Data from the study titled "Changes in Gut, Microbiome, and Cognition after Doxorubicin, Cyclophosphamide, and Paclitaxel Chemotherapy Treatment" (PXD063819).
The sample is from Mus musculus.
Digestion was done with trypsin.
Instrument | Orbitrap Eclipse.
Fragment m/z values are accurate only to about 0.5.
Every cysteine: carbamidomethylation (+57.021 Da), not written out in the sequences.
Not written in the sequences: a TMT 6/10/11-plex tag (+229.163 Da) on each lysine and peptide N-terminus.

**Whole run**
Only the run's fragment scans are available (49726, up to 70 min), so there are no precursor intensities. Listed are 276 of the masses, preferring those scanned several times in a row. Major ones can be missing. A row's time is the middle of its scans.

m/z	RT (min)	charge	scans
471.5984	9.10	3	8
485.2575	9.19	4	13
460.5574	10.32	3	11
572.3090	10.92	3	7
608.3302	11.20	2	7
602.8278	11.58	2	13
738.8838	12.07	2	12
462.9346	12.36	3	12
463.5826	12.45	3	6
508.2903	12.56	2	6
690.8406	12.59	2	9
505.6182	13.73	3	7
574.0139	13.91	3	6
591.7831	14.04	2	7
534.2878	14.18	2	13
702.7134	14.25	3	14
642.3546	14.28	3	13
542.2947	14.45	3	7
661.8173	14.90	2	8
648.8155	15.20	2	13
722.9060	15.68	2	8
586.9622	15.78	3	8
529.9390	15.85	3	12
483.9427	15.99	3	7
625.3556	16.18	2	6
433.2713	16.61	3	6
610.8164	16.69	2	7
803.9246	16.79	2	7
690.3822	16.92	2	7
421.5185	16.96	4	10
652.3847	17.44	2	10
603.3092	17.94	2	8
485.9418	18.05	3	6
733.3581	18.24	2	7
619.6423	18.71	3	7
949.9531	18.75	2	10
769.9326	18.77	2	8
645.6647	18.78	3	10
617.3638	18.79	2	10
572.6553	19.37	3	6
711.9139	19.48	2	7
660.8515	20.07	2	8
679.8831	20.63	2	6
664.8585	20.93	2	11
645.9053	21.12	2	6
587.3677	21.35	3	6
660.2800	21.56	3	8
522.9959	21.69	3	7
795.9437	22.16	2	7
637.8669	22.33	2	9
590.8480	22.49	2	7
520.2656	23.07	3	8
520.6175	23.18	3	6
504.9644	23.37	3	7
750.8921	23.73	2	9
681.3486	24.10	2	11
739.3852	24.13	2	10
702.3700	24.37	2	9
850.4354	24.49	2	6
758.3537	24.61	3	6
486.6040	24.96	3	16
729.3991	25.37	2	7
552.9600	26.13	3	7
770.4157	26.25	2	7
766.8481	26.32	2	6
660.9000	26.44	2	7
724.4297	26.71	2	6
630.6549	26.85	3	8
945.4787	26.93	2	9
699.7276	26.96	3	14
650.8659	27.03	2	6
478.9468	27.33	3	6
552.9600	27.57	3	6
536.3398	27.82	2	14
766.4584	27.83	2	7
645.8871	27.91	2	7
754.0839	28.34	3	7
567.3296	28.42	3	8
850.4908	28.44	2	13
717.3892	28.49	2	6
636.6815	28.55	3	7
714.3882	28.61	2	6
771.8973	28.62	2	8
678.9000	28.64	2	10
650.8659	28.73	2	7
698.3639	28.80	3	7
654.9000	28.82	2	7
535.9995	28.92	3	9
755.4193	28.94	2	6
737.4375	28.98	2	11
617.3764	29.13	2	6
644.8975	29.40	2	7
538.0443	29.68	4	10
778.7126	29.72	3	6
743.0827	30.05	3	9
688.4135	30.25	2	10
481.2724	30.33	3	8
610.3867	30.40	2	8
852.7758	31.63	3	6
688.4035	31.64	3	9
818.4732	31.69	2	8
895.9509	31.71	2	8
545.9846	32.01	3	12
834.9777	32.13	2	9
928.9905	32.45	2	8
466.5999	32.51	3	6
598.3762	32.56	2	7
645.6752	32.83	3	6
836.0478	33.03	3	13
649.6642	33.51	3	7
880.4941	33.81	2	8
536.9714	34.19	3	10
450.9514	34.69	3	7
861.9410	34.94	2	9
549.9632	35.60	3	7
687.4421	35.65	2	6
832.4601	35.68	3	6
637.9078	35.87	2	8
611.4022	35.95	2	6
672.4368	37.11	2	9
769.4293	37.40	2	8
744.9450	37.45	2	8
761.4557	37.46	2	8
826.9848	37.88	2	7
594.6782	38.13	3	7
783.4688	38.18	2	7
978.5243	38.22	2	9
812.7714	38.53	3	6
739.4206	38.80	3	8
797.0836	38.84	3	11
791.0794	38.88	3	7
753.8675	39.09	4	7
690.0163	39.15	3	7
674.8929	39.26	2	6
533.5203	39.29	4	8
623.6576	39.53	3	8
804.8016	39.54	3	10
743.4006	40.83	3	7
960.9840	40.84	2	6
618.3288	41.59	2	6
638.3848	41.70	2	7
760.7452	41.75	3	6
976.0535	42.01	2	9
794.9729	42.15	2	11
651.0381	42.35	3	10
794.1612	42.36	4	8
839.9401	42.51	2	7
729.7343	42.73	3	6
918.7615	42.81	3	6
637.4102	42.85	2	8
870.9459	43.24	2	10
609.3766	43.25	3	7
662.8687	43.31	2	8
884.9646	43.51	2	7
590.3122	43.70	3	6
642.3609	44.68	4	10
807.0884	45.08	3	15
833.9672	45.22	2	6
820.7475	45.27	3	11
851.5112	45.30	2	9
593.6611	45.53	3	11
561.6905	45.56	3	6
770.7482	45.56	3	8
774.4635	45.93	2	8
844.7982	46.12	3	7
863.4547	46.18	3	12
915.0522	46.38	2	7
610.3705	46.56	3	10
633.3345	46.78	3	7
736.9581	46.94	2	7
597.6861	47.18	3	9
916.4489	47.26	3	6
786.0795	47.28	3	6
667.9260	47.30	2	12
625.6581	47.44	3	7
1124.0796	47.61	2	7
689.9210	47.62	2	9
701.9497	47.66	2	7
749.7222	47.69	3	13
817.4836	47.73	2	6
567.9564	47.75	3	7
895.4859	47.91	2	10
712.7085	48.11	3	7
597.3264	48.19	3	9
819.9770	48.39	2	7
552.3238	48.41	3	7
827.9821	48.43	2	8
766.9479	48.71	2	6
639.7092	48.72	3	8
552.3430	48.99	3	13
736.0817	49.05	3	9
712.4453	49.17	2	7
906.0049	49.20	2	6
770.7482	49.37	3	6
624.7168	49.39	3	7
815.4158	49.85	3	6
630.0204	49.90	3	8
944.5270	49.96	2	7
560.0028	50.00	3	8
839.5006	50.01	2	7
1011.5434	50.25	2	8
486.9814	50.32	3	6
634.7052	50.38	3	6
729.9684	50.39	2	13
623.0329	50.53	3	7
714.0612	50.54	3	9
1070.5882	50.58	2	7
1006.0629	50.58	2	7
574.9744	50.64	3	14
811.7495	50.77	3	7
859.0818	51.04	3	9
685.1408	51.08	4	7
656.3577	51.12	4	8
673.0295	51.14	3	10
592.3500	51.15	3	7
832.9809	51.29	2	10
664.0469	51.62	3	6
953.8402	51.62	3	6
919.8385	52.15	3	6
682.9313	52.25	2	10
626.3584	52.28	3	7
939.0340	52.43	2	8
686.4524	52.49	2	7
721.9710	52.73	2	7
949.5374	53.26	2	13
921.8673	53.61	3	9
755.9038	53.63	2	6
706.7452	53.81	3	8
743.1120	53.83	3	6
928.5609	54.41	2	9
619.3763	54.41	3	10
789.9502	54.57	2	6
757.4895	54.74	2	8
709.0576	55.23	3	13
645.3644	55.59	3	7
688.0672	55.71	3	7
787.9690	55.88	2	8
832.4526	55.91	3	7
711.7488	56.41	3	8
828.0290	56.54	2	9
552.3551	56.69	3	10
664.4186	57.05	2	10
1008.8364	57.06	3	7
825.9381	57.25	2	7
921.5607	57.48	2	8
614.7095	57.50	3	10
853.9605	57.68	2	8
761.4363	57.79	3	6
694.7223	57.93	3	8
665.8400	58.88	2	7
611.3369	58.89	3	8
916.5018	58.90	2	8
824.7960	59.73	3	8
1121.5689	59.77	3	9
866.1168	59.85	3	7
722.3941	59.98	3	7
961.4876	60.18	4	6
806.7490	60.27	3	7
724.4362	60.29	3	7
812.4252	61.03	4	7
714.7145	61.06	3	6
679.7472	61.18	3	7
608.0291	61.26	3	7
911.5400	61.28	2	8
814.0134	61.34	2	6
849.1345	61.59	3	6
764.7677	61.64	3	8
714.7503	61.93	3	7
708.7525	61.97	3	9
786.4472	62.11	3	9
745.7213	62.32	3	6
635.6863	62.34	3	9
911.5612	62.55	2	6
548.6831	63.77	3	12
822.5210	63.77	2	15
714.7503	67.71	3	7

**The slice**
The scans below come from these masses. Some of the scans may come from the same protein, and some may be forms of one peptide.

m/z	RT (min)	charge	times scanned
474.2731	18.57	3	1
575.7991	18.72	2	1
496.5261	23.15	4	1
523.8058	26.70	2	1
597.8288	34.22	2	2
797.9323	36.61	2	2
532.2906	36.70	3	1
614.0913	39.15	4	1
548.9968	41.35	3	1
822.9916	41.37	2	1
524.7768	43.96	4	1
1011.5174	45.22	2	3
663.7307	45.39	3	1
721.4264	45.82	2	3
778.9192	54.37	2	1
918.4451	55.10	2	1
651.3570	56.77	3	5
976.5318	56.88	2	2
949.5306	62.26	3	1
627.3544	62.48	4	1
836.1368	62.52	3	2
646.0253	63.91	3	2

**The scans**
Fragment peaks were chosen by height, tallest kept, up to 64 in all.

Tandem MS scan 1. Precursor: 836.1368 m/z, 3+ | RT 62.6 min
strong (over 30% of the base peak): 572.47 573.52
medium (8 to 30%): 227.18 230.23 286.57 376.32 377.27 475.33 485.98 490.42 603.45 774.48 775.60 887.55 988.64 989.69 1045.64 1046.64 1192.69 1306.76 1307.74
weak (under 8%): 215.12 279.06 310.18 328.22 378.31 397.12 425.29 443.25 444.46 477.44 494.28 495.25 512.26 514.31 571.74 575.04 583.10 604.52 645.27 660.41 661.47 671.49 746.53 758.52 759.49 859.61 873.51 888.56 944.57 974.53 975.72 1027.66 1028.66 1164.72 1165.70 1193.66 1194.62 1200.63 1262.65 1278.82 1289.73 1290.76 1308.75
Sequences that fit:
  FLLGNLTGFNPETDSVPVK (0.99)
From: Isoleucine--tRNA ligase, mitochondrial (Iars2, Q8BIJ6)
Matched peaks: 376.32 (y1), 475.33 (y2), 490.42 (b2), 572.47 (y3), 573.52 (y3+i), 603.45 (b3), 604.52 (b3+i), 660.41 (b4), 661.47 (b4+i), 671.49 (y4), 746.53 (a5), 758.52 (y5), 759.49 (y5+i), 774.48 (b5), 775.60 (b5+i), 859.61 (a6), 873.51 (y6), 887.55 (b6), 888.56 (b6+i), 974.53 (y7), 975.72 (y7+i), 988.64 (b7), 989.69 (b7+i), 1027.66 (b8-H2O), 1045.64 (b8), 1046.64 (b8+i), 1192.69 (b9), 1193.66 (b9+i), 1200.63 (y9), 1289.73 (b10-NH3), 1306.76 (b10), 1307.74 (b10+i)

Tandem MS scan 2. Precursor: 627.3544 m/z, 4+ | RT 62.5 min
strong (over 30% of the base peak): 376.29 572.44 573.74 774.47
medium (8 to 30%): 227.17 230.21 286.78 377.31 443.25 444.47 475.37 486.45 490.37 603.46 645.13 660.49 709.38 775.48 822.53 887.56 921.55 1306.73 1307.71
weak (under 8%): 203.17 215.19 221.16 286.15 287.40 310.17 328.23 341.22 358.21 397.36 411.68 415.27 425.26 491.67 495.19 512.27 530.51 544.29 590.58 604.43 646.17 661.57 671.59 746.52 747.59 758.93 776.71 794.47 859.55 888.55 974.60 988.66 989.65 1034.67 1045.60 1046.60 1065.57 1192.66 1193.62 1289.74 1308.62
Same neutral mass as scan 1, at another charge and at about the same time. The peaks in common include scan 1's b8, b9, b10, y1, y2, y3, y4 and y7.
Sequences that fit:
  FLLGNLTGFNPETDSVPVK (0.99)
From: Isoleucine--tRNA ligase, mitochondrial (Iars2, Q8BIJ6)
Matched peaks: 286.78 (y3²⁺), 376.29 (y1), 475.37 (y2), 490.37 (b2), 572.44 (y3), 603.46 (b3), 604.43 (b3+i), 645.13 (b10-H2O²⁺), 660.49 (b4), 661.57 (b4+i), 671.59 (y4), 746.52 (a5), 774.47 (b5), 775.48 (b5+i), 887.56 (b6), 888.55 (b6+i), 974.60 (y7), 988.66 (b7), 989.65 (b7+i), 1045.60 (b8), 1046.60 (b8+i), 1192.66 (b9), 1193.62 (b9+i), 1289.74 (b10-NH3), 1306.73 (b10)

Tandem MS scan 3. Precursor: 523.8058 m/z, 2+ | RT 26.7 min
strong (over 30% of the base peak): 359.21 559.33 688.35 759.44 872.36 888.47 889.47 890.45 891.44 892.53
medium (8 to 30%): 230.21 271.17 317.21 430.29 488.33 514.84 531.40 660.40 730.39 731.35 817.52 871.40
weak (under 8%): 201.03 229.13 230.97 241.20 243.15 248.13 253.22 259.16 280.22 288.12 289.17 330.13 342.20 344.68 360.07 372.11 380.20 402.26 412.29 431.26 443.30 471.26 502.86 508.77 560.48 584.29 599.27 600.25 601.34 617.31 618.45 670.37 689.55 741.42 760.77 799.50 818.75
Sequences that fit:
  SLEEALR (0.99)
From: Prostaglandin reductase 1 (Ptgr1, Q91YR9) (or a close relative)
Matched peaks: 271.17 (y2-NH3), 288.12 (y2), 289.17 (a1), 317.21 (b1), 342.20 (y3-NH3), 359.21 (y3), 360.07 (y3+i), 402.26 (a2), 430.29 (b2), 431.26 (b2+i), 471.26 (y4-NH3), 488.33 (y4), 514.84 (p-H2O²⁺), 531.40 (a3), 559.33 (b3), 560.48 (b3+i), 617.31 (y5), 618.45 (y5+i), 660.40 (a4), 670.37 (b4-H2O), 688.35 (b4), 689.55 (b4+i), 730.39 (y6), 731.35 (a5), 741.42 (b5-H2O), 759.44 (b5), 872.36 (b6)

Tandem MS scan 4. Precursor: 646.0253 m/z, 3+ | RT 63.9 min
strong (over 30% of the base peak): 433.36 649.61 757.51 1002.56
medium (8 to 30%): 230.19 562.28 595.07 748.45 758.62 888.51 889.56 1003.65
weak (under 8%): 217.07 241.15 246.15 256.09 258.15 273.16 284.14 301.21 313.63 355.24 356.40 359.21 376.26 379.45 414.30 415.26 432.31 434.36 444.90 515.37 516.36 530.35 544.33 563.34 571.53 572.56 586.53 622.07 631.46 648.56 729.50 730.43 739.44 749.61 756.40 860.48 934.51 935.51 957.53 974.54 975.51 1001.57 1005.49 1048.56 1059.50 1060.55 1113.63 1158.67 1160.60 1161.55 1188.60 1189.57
Sequences that fit:
  ALTELMNWVSEGK (0.99)
From: Prostaglandin reductase 1 (Ptgr1, Q91YR9)
Matched peaks: 217.07 (y2²⁺), 273.16 (a1), 301.21 (b1), 376.26 (y1), 414.30 (b2), 433.36 (y2), 434.36 (y2+i), 515.37 (b3), 516.36 (b3+i), 544.33 (y3-H2O), 562.28 (y3), 563.34 (y3+i), 595.07 (b8²⁺), 631.46 (y4-H2O), 649.61 (y4), 729.50 (a5), 748.45 (y5), 749.61 (y5+i), 757.51 (b5), 758.62 (b5+i), 888.51 (b6), 889.56 (b6+i), 934.51 (y6), 935.51 (y6+i), 1002.56 (b7), 1003.65 (b7+i), 1048.56 (y7), 1188.60 (b8), 1189.57 (b8+i)

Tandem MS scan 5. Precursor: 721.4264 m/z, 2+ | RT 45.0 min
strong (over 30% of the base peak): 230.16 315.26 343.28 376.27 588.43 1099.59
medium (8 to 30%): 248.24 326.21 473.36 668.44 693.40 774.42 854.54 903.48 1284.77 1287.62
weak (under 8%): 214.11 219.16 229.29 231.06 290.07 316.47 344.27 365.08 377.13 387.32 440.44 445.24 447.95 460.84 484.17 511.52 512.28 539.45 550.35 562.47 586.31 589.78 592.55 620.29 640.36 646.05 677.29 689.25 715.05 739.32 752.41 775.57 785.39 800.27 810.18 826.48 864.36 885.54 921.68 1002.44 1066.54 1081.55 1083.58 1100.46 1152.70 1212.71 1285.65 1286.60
Sequences that fit:
  LPVEWPDK (0.99)
From: Prostaglandin reductase 1 (Ptgr1, Q91YR9)
Matched peaks: 315.26 (a1), 343.28 (b1), 376.27 (y1), 377.13 (y1+i), 440.44 (b2), 473.36 (y2-H2O), 511.52 (a3), 539.45 (b3), 550.35 (y7²⁺), 588.43 (y3), 668.44 (b4), 774.42 (y4), 775.57 (y4+i), 826.48 (a5), 854.54 (b5), 885.54 (y5-H2O), 903.48 (y5), 1066.54 (b7), 1081.55 (y7-H2O), 1099.59 (y7), 1100.46 (y7+i)

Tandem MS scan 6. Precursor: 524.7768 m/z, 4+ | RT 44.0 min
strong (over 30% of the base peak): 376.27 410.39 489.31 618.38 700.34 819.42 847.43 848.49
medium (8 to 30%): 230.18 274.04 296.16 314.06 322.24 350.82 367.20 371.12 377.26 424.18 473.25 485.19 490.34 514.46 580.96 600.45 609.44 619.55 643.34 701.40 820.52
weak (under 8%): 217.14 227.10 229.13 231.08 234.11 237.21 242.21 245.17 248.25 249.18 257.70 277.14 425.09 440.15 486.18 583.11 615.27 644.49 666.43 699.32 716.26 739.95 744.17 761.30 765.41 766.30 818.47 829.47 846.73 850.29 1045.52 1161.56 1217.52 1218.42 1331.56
Sequences that fit:
  HFEGFPTDGNFELK (0.99)
From: Prostaglandin reductase 1 (Ptgr1, Q91YR9)
Matched peaks: 245.17 (y2²⁺), 257.70 (b2²⁺), 322.24 (b3²⁺), 350.82 (b4²⁺), 367.20 (b1), 376.27 (y1), 377.26 (y1+i), 424.18 (b5²⁺), 489.31 (y2), 490.34 (y2+i), 514.46 (b7-H2O²⁺ or b2), 580.96 (b8²⁺), 600.45 (b9-H2O²⁺ or y3-H2O), 609.44 (b9²⁺), 615.27 (a3), 618.38 (y3), 619.55 (y3+i), 643.34 (b3), 644.49 (b3+i), 666.43 (b10²⁺), 699.32 (y10²⁺), 700.34 (b4), 701.40 (b4+i), 739.95 (b11²⁺), 765.41 (y4), 766.30 (y4+i), 819.42 (a5), 829.47 (b5-H2O), 847.43 (b5), 848.49 (b5+i), 1045.52 (b7), 1217.52 (b9), 1218.42 (b9+i), 1331.56 (b10)

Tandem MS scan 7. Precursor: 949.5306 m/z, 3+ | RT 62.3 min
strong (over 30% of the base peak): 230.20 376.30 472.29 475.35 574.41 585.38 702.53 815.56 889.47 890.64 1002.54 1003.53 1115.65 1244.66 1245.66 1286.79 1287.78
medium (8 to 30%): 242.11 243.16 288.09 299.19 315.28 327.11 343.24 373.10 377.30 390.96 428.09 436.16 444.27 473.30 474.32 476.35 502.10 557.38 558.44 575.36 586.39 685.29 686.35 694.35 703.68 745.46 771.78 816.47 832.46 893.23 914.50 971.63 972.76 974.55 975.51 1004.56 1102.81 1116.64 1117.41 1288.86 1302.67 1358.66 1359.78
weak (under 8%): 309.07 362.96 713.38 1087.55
Sequences that fit:
  IELCSGLLEGGTTPSMGVLQVVK (0.99)
From: Copper homeostasis protein cutC homolog (Cutc, Q9D8X1)
Matched peaks: 315.28 (a1), 343.24 (b1), 376.30 (y1), 377.30 (y1+i), 444.27 (a2), 472.29 (b2), 475.35 (y2), 476.35 (y2+i), 557.38 (a3 or y3-NH3), 574.41 (y3), 575.36 (y3+i), 585.38 (b3), 586.39 (b3+i), 694.35 (y11²⁺), 702.53 (y4), 703.68 (y4+i), 745.46 (b4), 815.56 (y5), 816.47 (y5+i), 832.46 (b5), 889.47 (b6), 890.64 (b6+i), 971.63 (y7), 972.76 (y7+i), 974.55 (a7), 1002.54 (b7), 1003.53 (b7+i), 1087.55 (a8), 1102.81 (y8), 1115.65 (b8), 1116.64 (b8+i), 1244.66 (b9), 1245.66 (b9+i), 1286.79 (y10), 1287.78 (y10+i), 1358.66 (b11)

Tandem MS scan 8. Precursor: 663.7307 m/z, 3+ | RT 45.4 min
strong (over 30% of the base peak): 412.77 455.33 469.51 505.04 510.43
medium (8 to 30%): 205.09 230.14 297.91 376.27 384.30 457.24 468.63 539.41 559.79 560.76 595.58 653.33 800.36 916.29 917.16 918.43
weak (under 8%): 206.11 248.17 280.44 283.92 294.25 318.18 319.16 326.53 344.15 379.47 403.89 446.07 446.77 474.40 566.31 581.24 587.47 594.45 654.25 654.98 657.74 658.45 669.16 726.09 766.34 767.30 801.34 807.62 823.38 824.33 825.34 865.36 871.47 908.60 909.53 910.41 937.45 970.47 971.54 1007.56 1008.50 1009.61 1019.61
Sequences that fit:
  KLGFDVAFNYK (0.99)
From: Prostaglandin reductase 1 (Ptgr1, Q91YR9)
Matched peaks: 294.25 (b1²⁺), 376.27 (y1), 510.43 (b5²⁺), 539.41 (y2), 559.79 (b6²⁺), 587.47 (b1), 595.58 (b7²⁺), 653.33 (y3), 654.25 (y3+i), 726.09 (b9²⁺), 800.36 (y4), 801.34 (y4+i), 807.62 (b10²⁺), 871.47 (y5), 970.47 (y6), 1019.61 (b5)

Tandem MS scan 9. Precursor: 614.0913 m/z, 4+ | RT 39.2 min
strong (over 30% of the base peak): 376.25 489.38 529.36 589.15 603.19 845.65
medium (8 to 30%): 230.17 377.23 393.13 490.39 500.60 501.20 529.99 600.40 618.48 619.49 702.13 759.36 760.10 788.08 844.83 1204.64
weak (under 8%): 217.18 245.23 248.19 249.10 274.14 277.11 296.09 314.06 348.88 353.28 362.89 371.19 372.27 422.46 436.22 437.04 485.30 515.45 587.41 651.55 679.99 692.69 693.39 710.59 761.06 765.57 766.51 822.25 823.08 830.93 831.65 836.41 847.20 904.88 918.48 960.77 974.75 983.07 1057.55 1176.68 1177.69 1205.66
Against scan 6, this peptide measures about 357.26 Da heavier. Shared peaks include scan 6's y1, y2, y2²⁺, y3 and y4. Moved by the same mass, divided by the ion's charge: that scan's b2²⁺ to 436.22 (b3²⁺ here), b4 to 1057.55 (b5 here), b4²⁺ to 529.36 (b5²⁺ here), b5 to 1204.64 (b6 here), b5²⁺ to 603.19 (b6²⁺ here).
Sequences that fit:
  KHFEGFPTDGNFELK (0.99)
From: Prostaglandin reductase 1 (Ptgr1, Q91YR9)
Matched peaks: 245.23 (y2²⁺), 362.89 (b2²⁺), 376.25 (y1), 377.23 (y1+i), 436.22 (b3²⁺), 489.38 (y2), 490.39 (y2+i), 500.60 (b4²⁺ or b9-H2O³⁺), 529.36 (b5²⁺), 587.41 (b1), 600.40 (y3-H2O), 603.19 (b6²⁺), 618.48 (y3), 619.49 (y3+i), 651.55 (b7²⁺), 702.13 (b8²⁺), 759.36 (b9²⁺), 765.57 (y4), 788.08 (b10²⁺), 844.83 (b11²⁺), 1057.55 (b5), 1176.68 (a6), 1204.64 (b6), 1205.66 (b6+i)

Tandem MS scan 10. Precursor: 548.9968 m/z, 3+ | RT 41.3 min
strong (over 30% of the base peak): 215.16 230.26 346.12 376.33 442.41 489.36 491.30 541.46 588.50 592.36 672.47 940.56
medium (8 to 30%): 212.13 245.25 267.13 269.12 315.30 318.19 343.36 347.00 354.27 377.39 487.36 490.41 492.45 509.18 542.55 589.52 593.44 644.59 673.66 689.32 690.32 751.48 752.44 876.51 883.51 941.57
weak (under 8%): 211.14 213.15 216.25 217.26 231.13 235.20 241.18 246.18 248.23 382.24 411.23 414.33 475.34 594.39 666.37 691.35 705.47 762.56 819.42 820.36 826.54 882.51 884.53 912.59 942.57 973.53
Sequences that fit:
  IVVMPGGGITDK (0.99)
From: Copper homeostasis protein cutC homolog (Cutc, Q9D8X1)
Matched peaks: 315.30 (a1), 343.36 (b1), 376.33 (y1), 377.39 (y1+i), 442.41 (b7²⁺ or b2), 487.36 (y8²⁺), 491.30 (y2), 492.45 (y2+i), 541.46 (b3), 542.55 (b3+i), 592.36 (y3), 593.44 (y3+i), 672.47 (b4), 673.66 (b4+i), 705.47 (y4), 751.48 (b5-H2O), 752.44 (b5-H2O+i), 762.56 (y5), 819.42 (y6), 820.36 (y6+i), 826.54 (b6), 876.51 (y7), 883.51 (b7), 884.53 (b7+i), 940.56 (b8), 941.57 (b8+i), 973.53 (y8)

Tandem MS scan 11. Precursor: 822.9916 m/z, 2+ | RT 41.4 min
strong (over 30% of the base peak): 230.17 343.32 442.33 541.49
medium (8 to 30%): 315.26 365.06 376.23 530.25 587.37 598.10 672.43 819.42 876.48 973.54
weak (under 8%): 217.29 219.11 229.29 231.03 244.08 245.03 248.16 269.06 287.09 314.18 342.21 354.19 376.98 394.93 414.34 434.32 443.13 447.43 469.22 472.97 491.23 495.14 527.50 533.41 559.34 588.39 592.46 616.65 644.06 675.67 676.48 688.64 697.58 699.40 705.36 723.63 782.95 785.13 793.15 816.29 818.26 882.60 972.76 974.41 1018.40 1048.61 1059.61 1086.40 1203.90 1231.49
Same neutral mass as scan 10, in a different charge state and at about the same time. The peaks in common include scan 10's b4, y1, y2, y3, y4, y6, y7 and y8.
Sequences that fit:
  IVVMPGGGITDK (0.99)
From: Copper homeostasis protein cutC homolog (Cutc, Q9D8X1)
Matched peaks: 315.26 (a1), 343.32 (b1), 376.23 (y1), 414.34 (a2), 442.33 (b2), 443.13 (b2+i), 491.23 (y2), 541.49 (b3), 592.46 (y3), 672.43 (b4), 705.36 (y4), 819.42 (y6), 876.48 (y7), 973.54 (y8), 974.41 (y8+i)

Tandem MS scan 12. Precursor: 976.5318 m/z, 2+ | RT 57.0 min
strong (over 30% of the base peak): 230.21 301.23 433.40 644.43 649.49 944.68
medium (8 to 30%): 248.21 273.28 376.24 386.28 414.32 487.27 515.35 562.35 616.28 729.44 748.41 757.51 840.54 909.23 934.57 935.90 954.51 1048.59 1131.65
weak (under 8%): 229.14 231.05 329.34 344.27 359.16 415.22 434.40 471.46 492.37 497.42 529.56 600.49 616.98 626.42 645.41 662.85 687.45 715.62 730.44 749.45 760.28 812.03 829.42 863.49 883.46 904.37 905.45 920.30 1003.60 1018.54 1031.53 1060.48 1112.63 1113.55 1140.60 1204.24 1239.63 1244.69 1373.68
Against scan 4, this peptide measures about 15.99 Da heavier. Recurring here: scan 4's b5, y1, y2, y3, y4, y5, y6 and y7. Shifted by that mass: that scan's b7 to 1018.54.
Sequences that fit:
  ALTELM(+15.99)NWVSEGK (0.99)
From: Prostaglandin reductase 1 (Ptgr1, Q91YR9)
Matched peaks: 273.28 (a1), 301.23 (b1), 376.24 (y1), 386.28 (a2), 414.32 (b2), 433.40 (y2), 434.40 (y2+i), 487.27 (a3), 497.42 (b3-H2O), 515.35 (b3), 562.35 (y3), 616.28 (a4), 626.42 (b4-H2O), 644.43 (b4), 645.41 (b4+i), 649.49 (y4), 729.44 (a5), 748.41 (y5), 749.45 (y5+i), 757.51 (b5), 934.57 (y6), 1018.54 (b7), 1031.53 (y7-NH3), 1048.59 (y7), 1373.68 (b10-NH3)

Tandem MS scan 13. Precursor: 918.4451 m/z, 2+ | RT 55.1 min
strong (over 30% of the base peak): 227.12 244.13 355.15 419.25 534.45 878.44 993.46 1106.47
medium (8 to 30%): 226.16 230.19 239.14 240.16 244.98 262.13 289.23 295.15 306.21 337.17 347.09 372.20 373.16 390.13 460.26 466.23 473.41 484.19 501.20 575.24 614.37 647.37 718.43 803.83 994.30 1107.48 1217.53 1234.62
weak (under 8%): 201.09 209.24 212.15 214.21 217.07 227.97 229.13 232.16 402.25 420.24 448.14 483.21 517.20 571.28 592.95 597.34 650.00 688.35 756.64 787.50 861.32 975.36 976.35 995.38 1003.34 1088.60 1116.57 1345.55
Sequences that fit:
  MFWSPATWNSHSR (0.45)
From: BC106179 protein (BC106179, Q8C9L1), if the peptide is right
Matched peaks: 244.13 (y2-H2O), 262.13 (y2), 878.44 (b5)

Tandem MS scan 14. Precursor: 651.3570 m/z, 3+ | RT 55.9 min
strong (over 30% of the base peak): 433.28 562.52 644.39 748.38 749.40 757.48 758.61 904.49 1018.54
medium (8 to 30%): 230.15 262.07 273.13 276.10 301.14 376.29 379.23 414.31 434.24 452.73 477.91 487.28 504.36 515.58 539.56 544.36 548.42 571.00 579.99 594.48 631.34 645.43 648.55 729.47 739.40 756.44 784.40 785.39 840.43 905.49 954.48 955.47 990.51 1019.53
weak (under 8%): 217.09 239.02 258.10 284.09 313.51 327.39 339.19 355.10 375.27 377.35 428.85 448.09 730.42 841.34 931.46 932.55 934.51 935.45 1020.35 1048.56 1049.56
The same neutral mass as scan 12, in a different charge state. The peaks in common include that scan's b5, b7, y1, y2, y3, y5, y6 and y7.
Sequences that fit:
  ALTELM(+15.99)NWVSEGK (0.99)
From: Prostaglandin reductase 1 (Ptgr1, Q91YR9)
Matched peaks: 217.09 (y2²⁺), 301.14 (b1), 376.29 (y1), 377.35 (y1+i), 414.31 (b2), 433.28 (y2), 434.24 (y2+i), 452.73 (b6²⁺), 487.28 (a3), 544.36 (y3-H2O), 562.52 (y3), 631.34 (y4-H2O), 644.39 (b4), 645.43 (b4+i), 729.47 (a5), 739.40 (b5-H2O), 748.38 (y5), 749.40 (y5+i), 757.48 (b5), 758.61 (b5+i), 904.49 (b6), 905.49 (b6+i), 934.51 (y6), 1018.54 (b7), 1019.53 (b7+i), 1048.56 (y7), 1049.56 (y7+i)

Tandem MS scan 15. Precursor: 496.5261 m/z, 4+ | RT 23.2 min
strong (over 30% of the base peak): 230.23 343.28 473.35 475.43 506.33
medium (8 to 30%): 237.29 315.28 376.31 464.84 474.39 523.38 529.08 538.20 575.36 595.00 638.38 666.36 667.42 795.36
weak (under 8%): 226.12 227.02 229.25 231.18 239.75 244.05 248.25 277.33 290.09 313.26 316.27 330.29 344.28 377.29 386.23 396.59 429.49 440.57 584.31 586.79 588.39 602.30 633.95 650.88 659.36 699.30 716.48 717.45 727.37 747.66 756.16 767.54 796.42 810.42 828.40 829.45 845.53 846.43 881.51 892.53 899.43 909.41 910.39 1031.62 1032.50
Sequences that fit:
  LYCENEKDPK (0.98)
From: Isoleucine--tRNA ligase, mitochondrial (Iars2, Q8BIJ6)
Matched peaks: 237.29 (y2²⁺), 315.28 (a1), 343.28 (b1), 376.31 (y1), 377.29 (y1+i), 473.35 (y2), 474.39 (y2+i), 506.33 (b2), 529.08 (y5-H2O²⁺), 538.20 (y5²⁺), 588.39 (y3), 595.00 (y6²⁺), 638.38 (a3), 659.36 (y7²⁺), 666.36 (b3), 795.36 (b4), 796.42 (b4+i), 909.41 (b5)

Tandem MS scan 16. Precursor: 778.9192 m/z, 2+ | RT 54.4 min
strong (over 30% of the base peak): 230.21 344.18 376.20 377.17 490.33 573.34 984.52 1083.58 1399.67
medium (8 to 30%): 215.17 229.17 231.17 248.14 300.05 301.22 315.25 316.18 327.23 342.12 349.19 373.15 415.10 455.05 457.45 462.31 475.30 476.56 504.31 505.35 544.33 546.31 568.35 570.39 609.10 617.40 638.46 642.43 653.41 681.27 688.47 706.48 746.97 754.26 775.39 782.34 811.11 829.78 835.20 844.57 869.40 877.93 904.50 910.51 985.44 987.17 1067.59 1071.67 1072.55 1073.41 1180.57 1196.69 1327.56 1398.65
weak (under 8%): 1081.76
Sequences that fit:
  FIYESDVLWR (0.99)
From: Nicotinamide/nicotinic acid mononucleotide adenylyltransferase 1 (Nmnat1, Q9EPA7)
Matched peaks: 344.18 (y2-NH3), 349.19 (a1), 377.17 (b1), 462.31 (a2), 490.33 (b2), 573.34 (y4), 653.41 (b3), 688.47 (y5), 775.39 (y6), 782.34 (b4), 869.40 (b5), 904.50 (y7), 984.52 (b6), 985.44 (b6+i), 1067.59 (y8), 1083.58 (b7), 1180.57 (y9), 1196.69 (b8)

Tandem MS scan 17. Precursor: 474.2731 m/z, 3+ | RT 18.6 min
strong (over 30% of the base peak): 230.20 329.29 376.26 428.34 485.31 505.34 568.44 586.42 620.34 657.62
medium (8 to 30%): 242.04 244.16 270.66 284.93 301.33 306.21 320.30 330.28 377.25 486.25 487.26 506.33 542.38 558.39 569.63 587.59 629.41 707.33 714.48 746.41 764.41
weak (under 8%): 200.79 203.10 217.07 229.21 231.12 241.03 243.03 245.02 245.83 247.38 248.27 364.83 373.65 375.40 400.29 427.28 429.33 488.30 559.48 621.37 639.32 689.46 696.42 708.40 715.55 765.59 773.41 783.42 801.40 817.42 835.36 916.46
Sequences that fit:
  VVGTAGSDEK (0.99)
From: Prostaglandin reductase 1 (Ptgr1, Q91YR9)
Matched peaks: 301.33 (a1), 320.30 (b5-H2O²⁺), 329.29 (b1 or b5²⁺), 376.26 (y1), 377.25 (y1+i), 400.29 (a2), 428.34 (b2), 429.33 (b2+i), 485.31 (b3), 486.25 (b3+i), 487.26 (y2-H2O), 505.34 (y2), 506.33 (y2+i), 558.39 (a4), 568.44 (b4-H2O), 569.63 (b4-H2O+i), 586.42 (b4), 587.59 (b4+i), 620.34 (y3), 621.37 (y3+i), 689.46 (y4-H2O), 696.42 (b6-H2O), 707.33 (y4), 708.40 (y4+i), 714.48 (b6), 715.55 (b6+i), 746.41 (y5-H2O), 764.41 (y5), 765.59 (y5+i), 801.40 (b7), 817.42 (y6-H2O), 916.46 (b8)

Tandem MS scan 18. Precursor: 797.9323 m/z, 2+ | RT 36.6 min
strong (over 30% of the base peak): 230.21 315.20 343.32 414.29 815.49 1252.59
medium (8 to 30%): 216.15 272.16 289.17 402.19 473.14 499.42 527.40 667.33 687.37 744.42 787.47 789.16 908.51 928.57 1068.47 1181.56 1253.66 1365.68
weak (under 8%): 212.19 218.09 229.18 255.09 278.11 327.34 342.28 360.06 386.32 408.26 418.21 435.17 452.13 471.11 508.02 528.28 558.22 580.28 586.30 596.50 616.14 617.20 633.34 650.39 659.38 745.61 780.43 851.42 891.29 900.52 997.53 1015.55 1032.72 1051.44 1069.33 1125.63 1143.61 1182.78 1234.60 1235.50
Sequences that fit:
  IAICGAISQYNR (0.99)
From: Prostaglandin reductase 1 (Ptgr1, Q91YR9)
Matched peaks: 272.16 (y2-NH3), 289.17 (y2), 315.20 (a1), 343.32 (b1), 386.32 (a2), 414.29 (b2), 435.17 (y3-NH3), 452.13 (y3), 499.42 (a3), 527.40 (b3), 528.28 (b3+i), 580.28 (y4), 650.39 (y5-NH3), 659.38 (a4), 667.33 (y5), 687.37 (b4), 744.42 (b5), 745.61 (b5+i), 780.43 (y6), 787.47 (a6), 789.16 (p-H2O²⁺), 815.49 (b6), 851.42 (y7), 900.52 (a7), 908.51 (y8), 928.57 (b7), 997.53 (b8-H2O), 1015.55 (b8), 1051.44 (y9-NH3), 1068.47 (y9), 1069.33 (y9+i), 1125.63 (b9-H2O), 1143.61 (b9), 1181.56 (y10), 1234.60 (y11-H2O), 1235.50 (y11-NH3), 1252.59 (y11), 1253.66 (y11+i)

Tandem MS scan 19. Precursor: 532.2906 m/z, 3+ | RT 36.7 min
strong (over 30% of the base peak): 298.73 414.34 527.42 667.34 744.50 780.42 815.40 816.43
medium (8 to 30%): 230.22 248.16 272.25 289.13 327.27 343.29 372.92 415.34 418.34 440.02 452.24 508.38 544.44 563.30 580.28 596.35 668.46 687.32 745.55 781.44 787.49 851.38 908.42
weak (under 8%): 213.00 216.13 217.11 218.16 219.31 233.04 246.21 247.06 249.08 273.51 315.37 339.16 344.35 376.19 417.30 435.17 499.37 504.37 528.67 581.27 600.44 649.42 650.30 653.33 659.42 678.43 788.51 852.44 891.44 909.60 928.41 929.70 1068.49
Same neutral mass as scan 18, in a different charge state and at about the same time. Recurring here: scan 18's y2, y3, y4, y5, y6, y7, y8 and y9.
Sequences that fit:
  IAICGAISQYNR (0.99)
From: Prostaglandin reductase 1 (Ptgr1, Q91YR9)
Matched peaks: 289.13 (y2), 315.37 (a1), 343.29 (b1), 372.92 (b5²⁺), 414.34 (b2), 415.34 (b2+i), 417.30 (y7-H2O²⁺), 435.17 (y3-NH3), 452.24 (y3), 508.38 (b8²⁺), 527.42 (b3), 563.30 (y4-NH3 or b9-H2O²⁺), 580.28 (y4), 581.27 (y4+i), 659.42 (a4), 667.34 (y5), 668.46 (y5+i), 687.32 (b4), 744.50 (b5), 745.55 (b5+i), 780.42 (y6), 781.44 (y6+i), 815.40 (b6), 816.43 (b6+i), 851.38 (y7), 852.44 (y7+i), 908.42 (y8), 909.60 (y8+i), 1068.49 (y9)

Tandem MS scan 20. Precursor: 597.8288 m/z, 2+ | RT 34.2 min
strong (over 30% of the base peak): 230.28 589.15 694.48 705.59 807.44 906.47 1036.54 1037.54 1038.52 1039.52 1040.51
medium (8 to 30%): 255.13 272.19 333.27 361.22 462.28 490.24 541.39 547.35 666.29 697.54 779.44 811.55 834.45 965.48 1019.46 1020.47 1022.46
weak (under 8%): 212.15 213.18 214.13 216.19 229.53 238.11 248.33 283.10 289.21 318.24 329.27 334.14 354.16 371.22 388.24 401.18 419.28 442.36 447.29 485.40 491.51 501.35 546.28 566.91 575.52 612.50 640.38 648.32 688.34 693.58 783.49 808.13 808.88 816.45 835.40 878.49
Sequences that fit:
  MEGFIVNR (0.99)
From: Prostaglandin reductase 1 (Ptgr1, Q91YR9)
Matched peaks: 272.19 (y2-NH3), 289.21 (y2), 333.27 (a1), 361.22 (b1), 371.22 (y3-NH3), 388.24 (y3), 462.28 (a2), 490.24 (b2), 501.35 (y4), 547.35 (b3), 589.15 (p-H2O²⁺), 648.32 (y5), 688.34 (y6-NH3), 694.48 (b4), 705.59 (y6), 779.44 (a5), 807.44 (b5), 816.45 (y7-H2O), 834.45 (y7), 835.40 (y7+i), 878.49 (a6), 906.47 (b6), 1020.47 (b7)

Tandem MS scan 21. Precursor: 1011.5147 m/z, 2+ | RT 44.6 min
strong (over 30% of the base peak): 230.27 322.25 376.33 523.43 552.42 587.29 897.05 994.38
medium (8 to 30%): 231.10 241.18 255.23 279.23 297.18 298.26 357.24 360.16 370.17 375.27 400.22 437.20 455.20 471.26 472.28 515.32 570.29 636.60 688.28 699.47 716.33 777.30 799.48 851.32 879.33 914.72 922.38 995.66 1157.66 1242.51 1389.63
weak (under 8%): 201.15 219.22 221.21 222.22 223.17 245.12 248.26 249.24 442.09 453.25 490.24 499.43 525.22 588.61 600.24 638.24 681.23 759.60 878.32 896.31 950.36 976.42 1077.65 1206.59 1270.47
Sequences that fit:
  M(+15.99)IPM(+15.99)TWNAYYNK (0.90)
From: Vomeronasal 2, receptor 108 (Vmn2r108, E9PYS0)
Matched peaks: 376.33 (y1), 472.28 (b2-H2O or y2-H2O), 587.29 (b3), 716.33 (b4-H2O), 799.48 (y4-NH3), 1206.59 (b8)

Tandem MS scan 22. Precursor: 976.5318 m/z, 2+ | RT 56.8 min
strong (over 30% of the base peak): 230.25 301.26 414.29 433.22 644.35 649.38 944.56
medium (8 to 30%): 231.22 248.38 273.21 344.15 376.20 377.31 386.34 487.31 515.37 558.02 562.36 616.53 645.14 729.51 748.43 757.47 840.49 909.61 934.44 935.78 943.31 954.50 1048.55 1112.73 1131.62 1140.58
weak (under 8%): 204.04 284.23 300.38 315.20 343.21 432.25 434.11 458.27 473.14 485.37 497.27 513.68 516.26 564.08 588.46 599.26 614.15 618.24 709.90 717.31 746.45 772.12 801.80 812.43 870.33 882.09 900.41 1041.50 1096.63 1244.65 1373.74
Same precursor as scan 12 and at about the same time. Shared peaks include scan 12's b5, y1, y2, y3, y4, y5, y6 and y7.
Sequences that fit:
  ALTELM(+15.99)NWVSEGK (0.99)
From: Prostaglandin reductase 1 (Ptgr1, Q91YR9)
Matched peaks: 273.21 (a1), 301.26 (b1), 376.20 (y1), 386.34 (a2), 414.29 (b2), 433.22 (y2), 434.11 (y2+i), 487.31 (a3), 497.27 (b3-H2O), 515.37 (b3), 516.26 (b3+i), 562.36 (y3), 616.53 (a4), 644.35 (b4), 649.38 (y4), 729.51 (a5), 748.43 (y5), 757.47 (b5), 934.44 (y6), 1048.55 (y7), 1373.74 (b10-NH3)

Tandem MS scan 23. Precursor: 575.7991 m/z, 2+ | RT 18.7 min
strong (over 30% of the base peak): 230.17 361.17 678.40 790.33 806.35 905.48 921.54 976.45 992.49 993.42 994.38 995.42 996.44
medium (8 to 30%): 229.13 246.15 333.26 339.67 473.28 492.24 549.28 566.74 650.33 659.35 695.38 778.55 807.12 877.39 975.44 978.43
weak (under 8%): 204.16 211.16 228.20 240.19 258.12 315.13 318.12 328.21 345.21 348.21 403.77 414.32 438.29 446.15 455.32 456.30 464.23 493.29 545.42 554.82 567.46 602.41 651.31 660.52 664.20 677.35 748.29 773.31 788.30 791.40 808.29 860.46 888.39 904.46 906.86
Sequences that fit:
  MMGEQVAR (0.99)
From: Prostaglandin reductase 1 (Ptgr1, Q91YR9)
Matched peaks: 228.20 (y2-H2O), 229.13 (y2-NH3), 246.15 (y2), 328.21 (y3-NH3), 333.26 (a1), 345.21 (y3), 361.17 (b1), 455.32 (y4-H2O), 456.30 (y4-NH3), 464.23 (a2), 473.28 (y4), 492.24 (b2), 493.29 (b2+i), 549.28 (b3), 566.74 (p-H2O²⁺), 602.41 (y5), 650.33 (a4), 659.35 (y6), 660.52 (y6+i), 678.40 (b4), 773.31 (y7-NH3), 788.30 (b5-H2O), 790.33 (y7), 791.40 (y7+i), 806.35 (b5), 888.39 (b6-NH3), 905.48 (b6), 976.45 (b7)

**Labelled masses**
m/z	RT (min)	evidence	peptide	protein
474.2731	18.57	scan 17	VVGTAGSDEK	Ptgr1
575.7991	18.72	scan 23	MMGEQVAR	Ptgr1
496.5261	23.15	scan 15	LYCENEKDPK	Iars2
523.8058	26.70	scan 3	SLEEALR	Ptgr1 (or a close relative)
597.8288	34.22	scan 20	MEGFIVNR	Ptgr1
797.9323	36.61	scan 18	IAICGAISQYNR	Ptgr1
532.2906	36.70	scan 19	IAICGAISQYNR	Ptgr1
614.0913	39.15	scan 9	KHFEGFPTDGNFELK	Ptgr1
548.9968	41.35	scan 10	IVVMPGGGITDK	Cutc
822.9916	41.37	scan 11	IVVMPGGGITDK	Cutc
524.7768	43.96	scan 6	HFEGFPTDGNFELK	Ptgr1
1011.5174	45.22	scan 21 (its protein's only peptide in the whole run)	M(+15.99)IPM(+15.99)TWNAYYNK	Vmn2r108 (rests on one peptide)
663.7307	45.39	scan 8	KLGFDVAFNYK	Ptgr1
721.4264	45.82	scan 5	LPVEWPDK	Ptgr1
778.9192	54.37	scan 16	FIYESDVLWR	Nmnat1
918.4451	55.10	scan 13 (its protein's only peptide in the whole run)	MFWSPATWNSHSR (only a guess)	BC106179 protein (Q8C9L1), if the peptide is right (rests on one peptide)
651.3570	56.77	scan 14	ALTELM(+15.99)NWVSEGK	Ptgr1
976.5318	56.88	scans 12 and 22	ALTELM(+15.99)NWVSEGK	Ptgr1
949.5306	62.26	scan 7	IELCSGLLEGGTTPSMGVLQVVK	Cutc
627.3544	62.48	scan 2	FLLGNLTGFNPETDSVPVK	Iars2
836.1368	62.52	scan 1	FLLGNLTGFNPETDSVPVK	Iars2
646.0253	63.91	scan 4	ALTELMNWVSEGK	Ptgr1

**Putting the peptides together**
- Scans 1, 2 and 15: 2 peptides of Isoleucine--tRNA ligase, mitochondrial (Iars2, Q8BIJ6). These scans cover residues 732-750 and 806-815 of its 1012 residues.
- Scans 3, 4, 5, 6, 8, 9, 12, 14, 17, 18, 19, 20, 22 and 23: 10 peptides of Prostaglandin reductase 1 (Ptgr1, Q91YR9). These scans cover residues 11-25, 63-70, 105-112, 169-178, 184-194, 198-204, 236-247, 267-274 and 283-295 of its 329 residues. 1 of the peptides could also come from a close relative.
- Scans 7, 10 and 11: 2 peptides of Copper homeostasis protein cutC homolog (Cutc, Q9D8X1). These scans cover residues 48-70 and 195-206 of its 272 residues.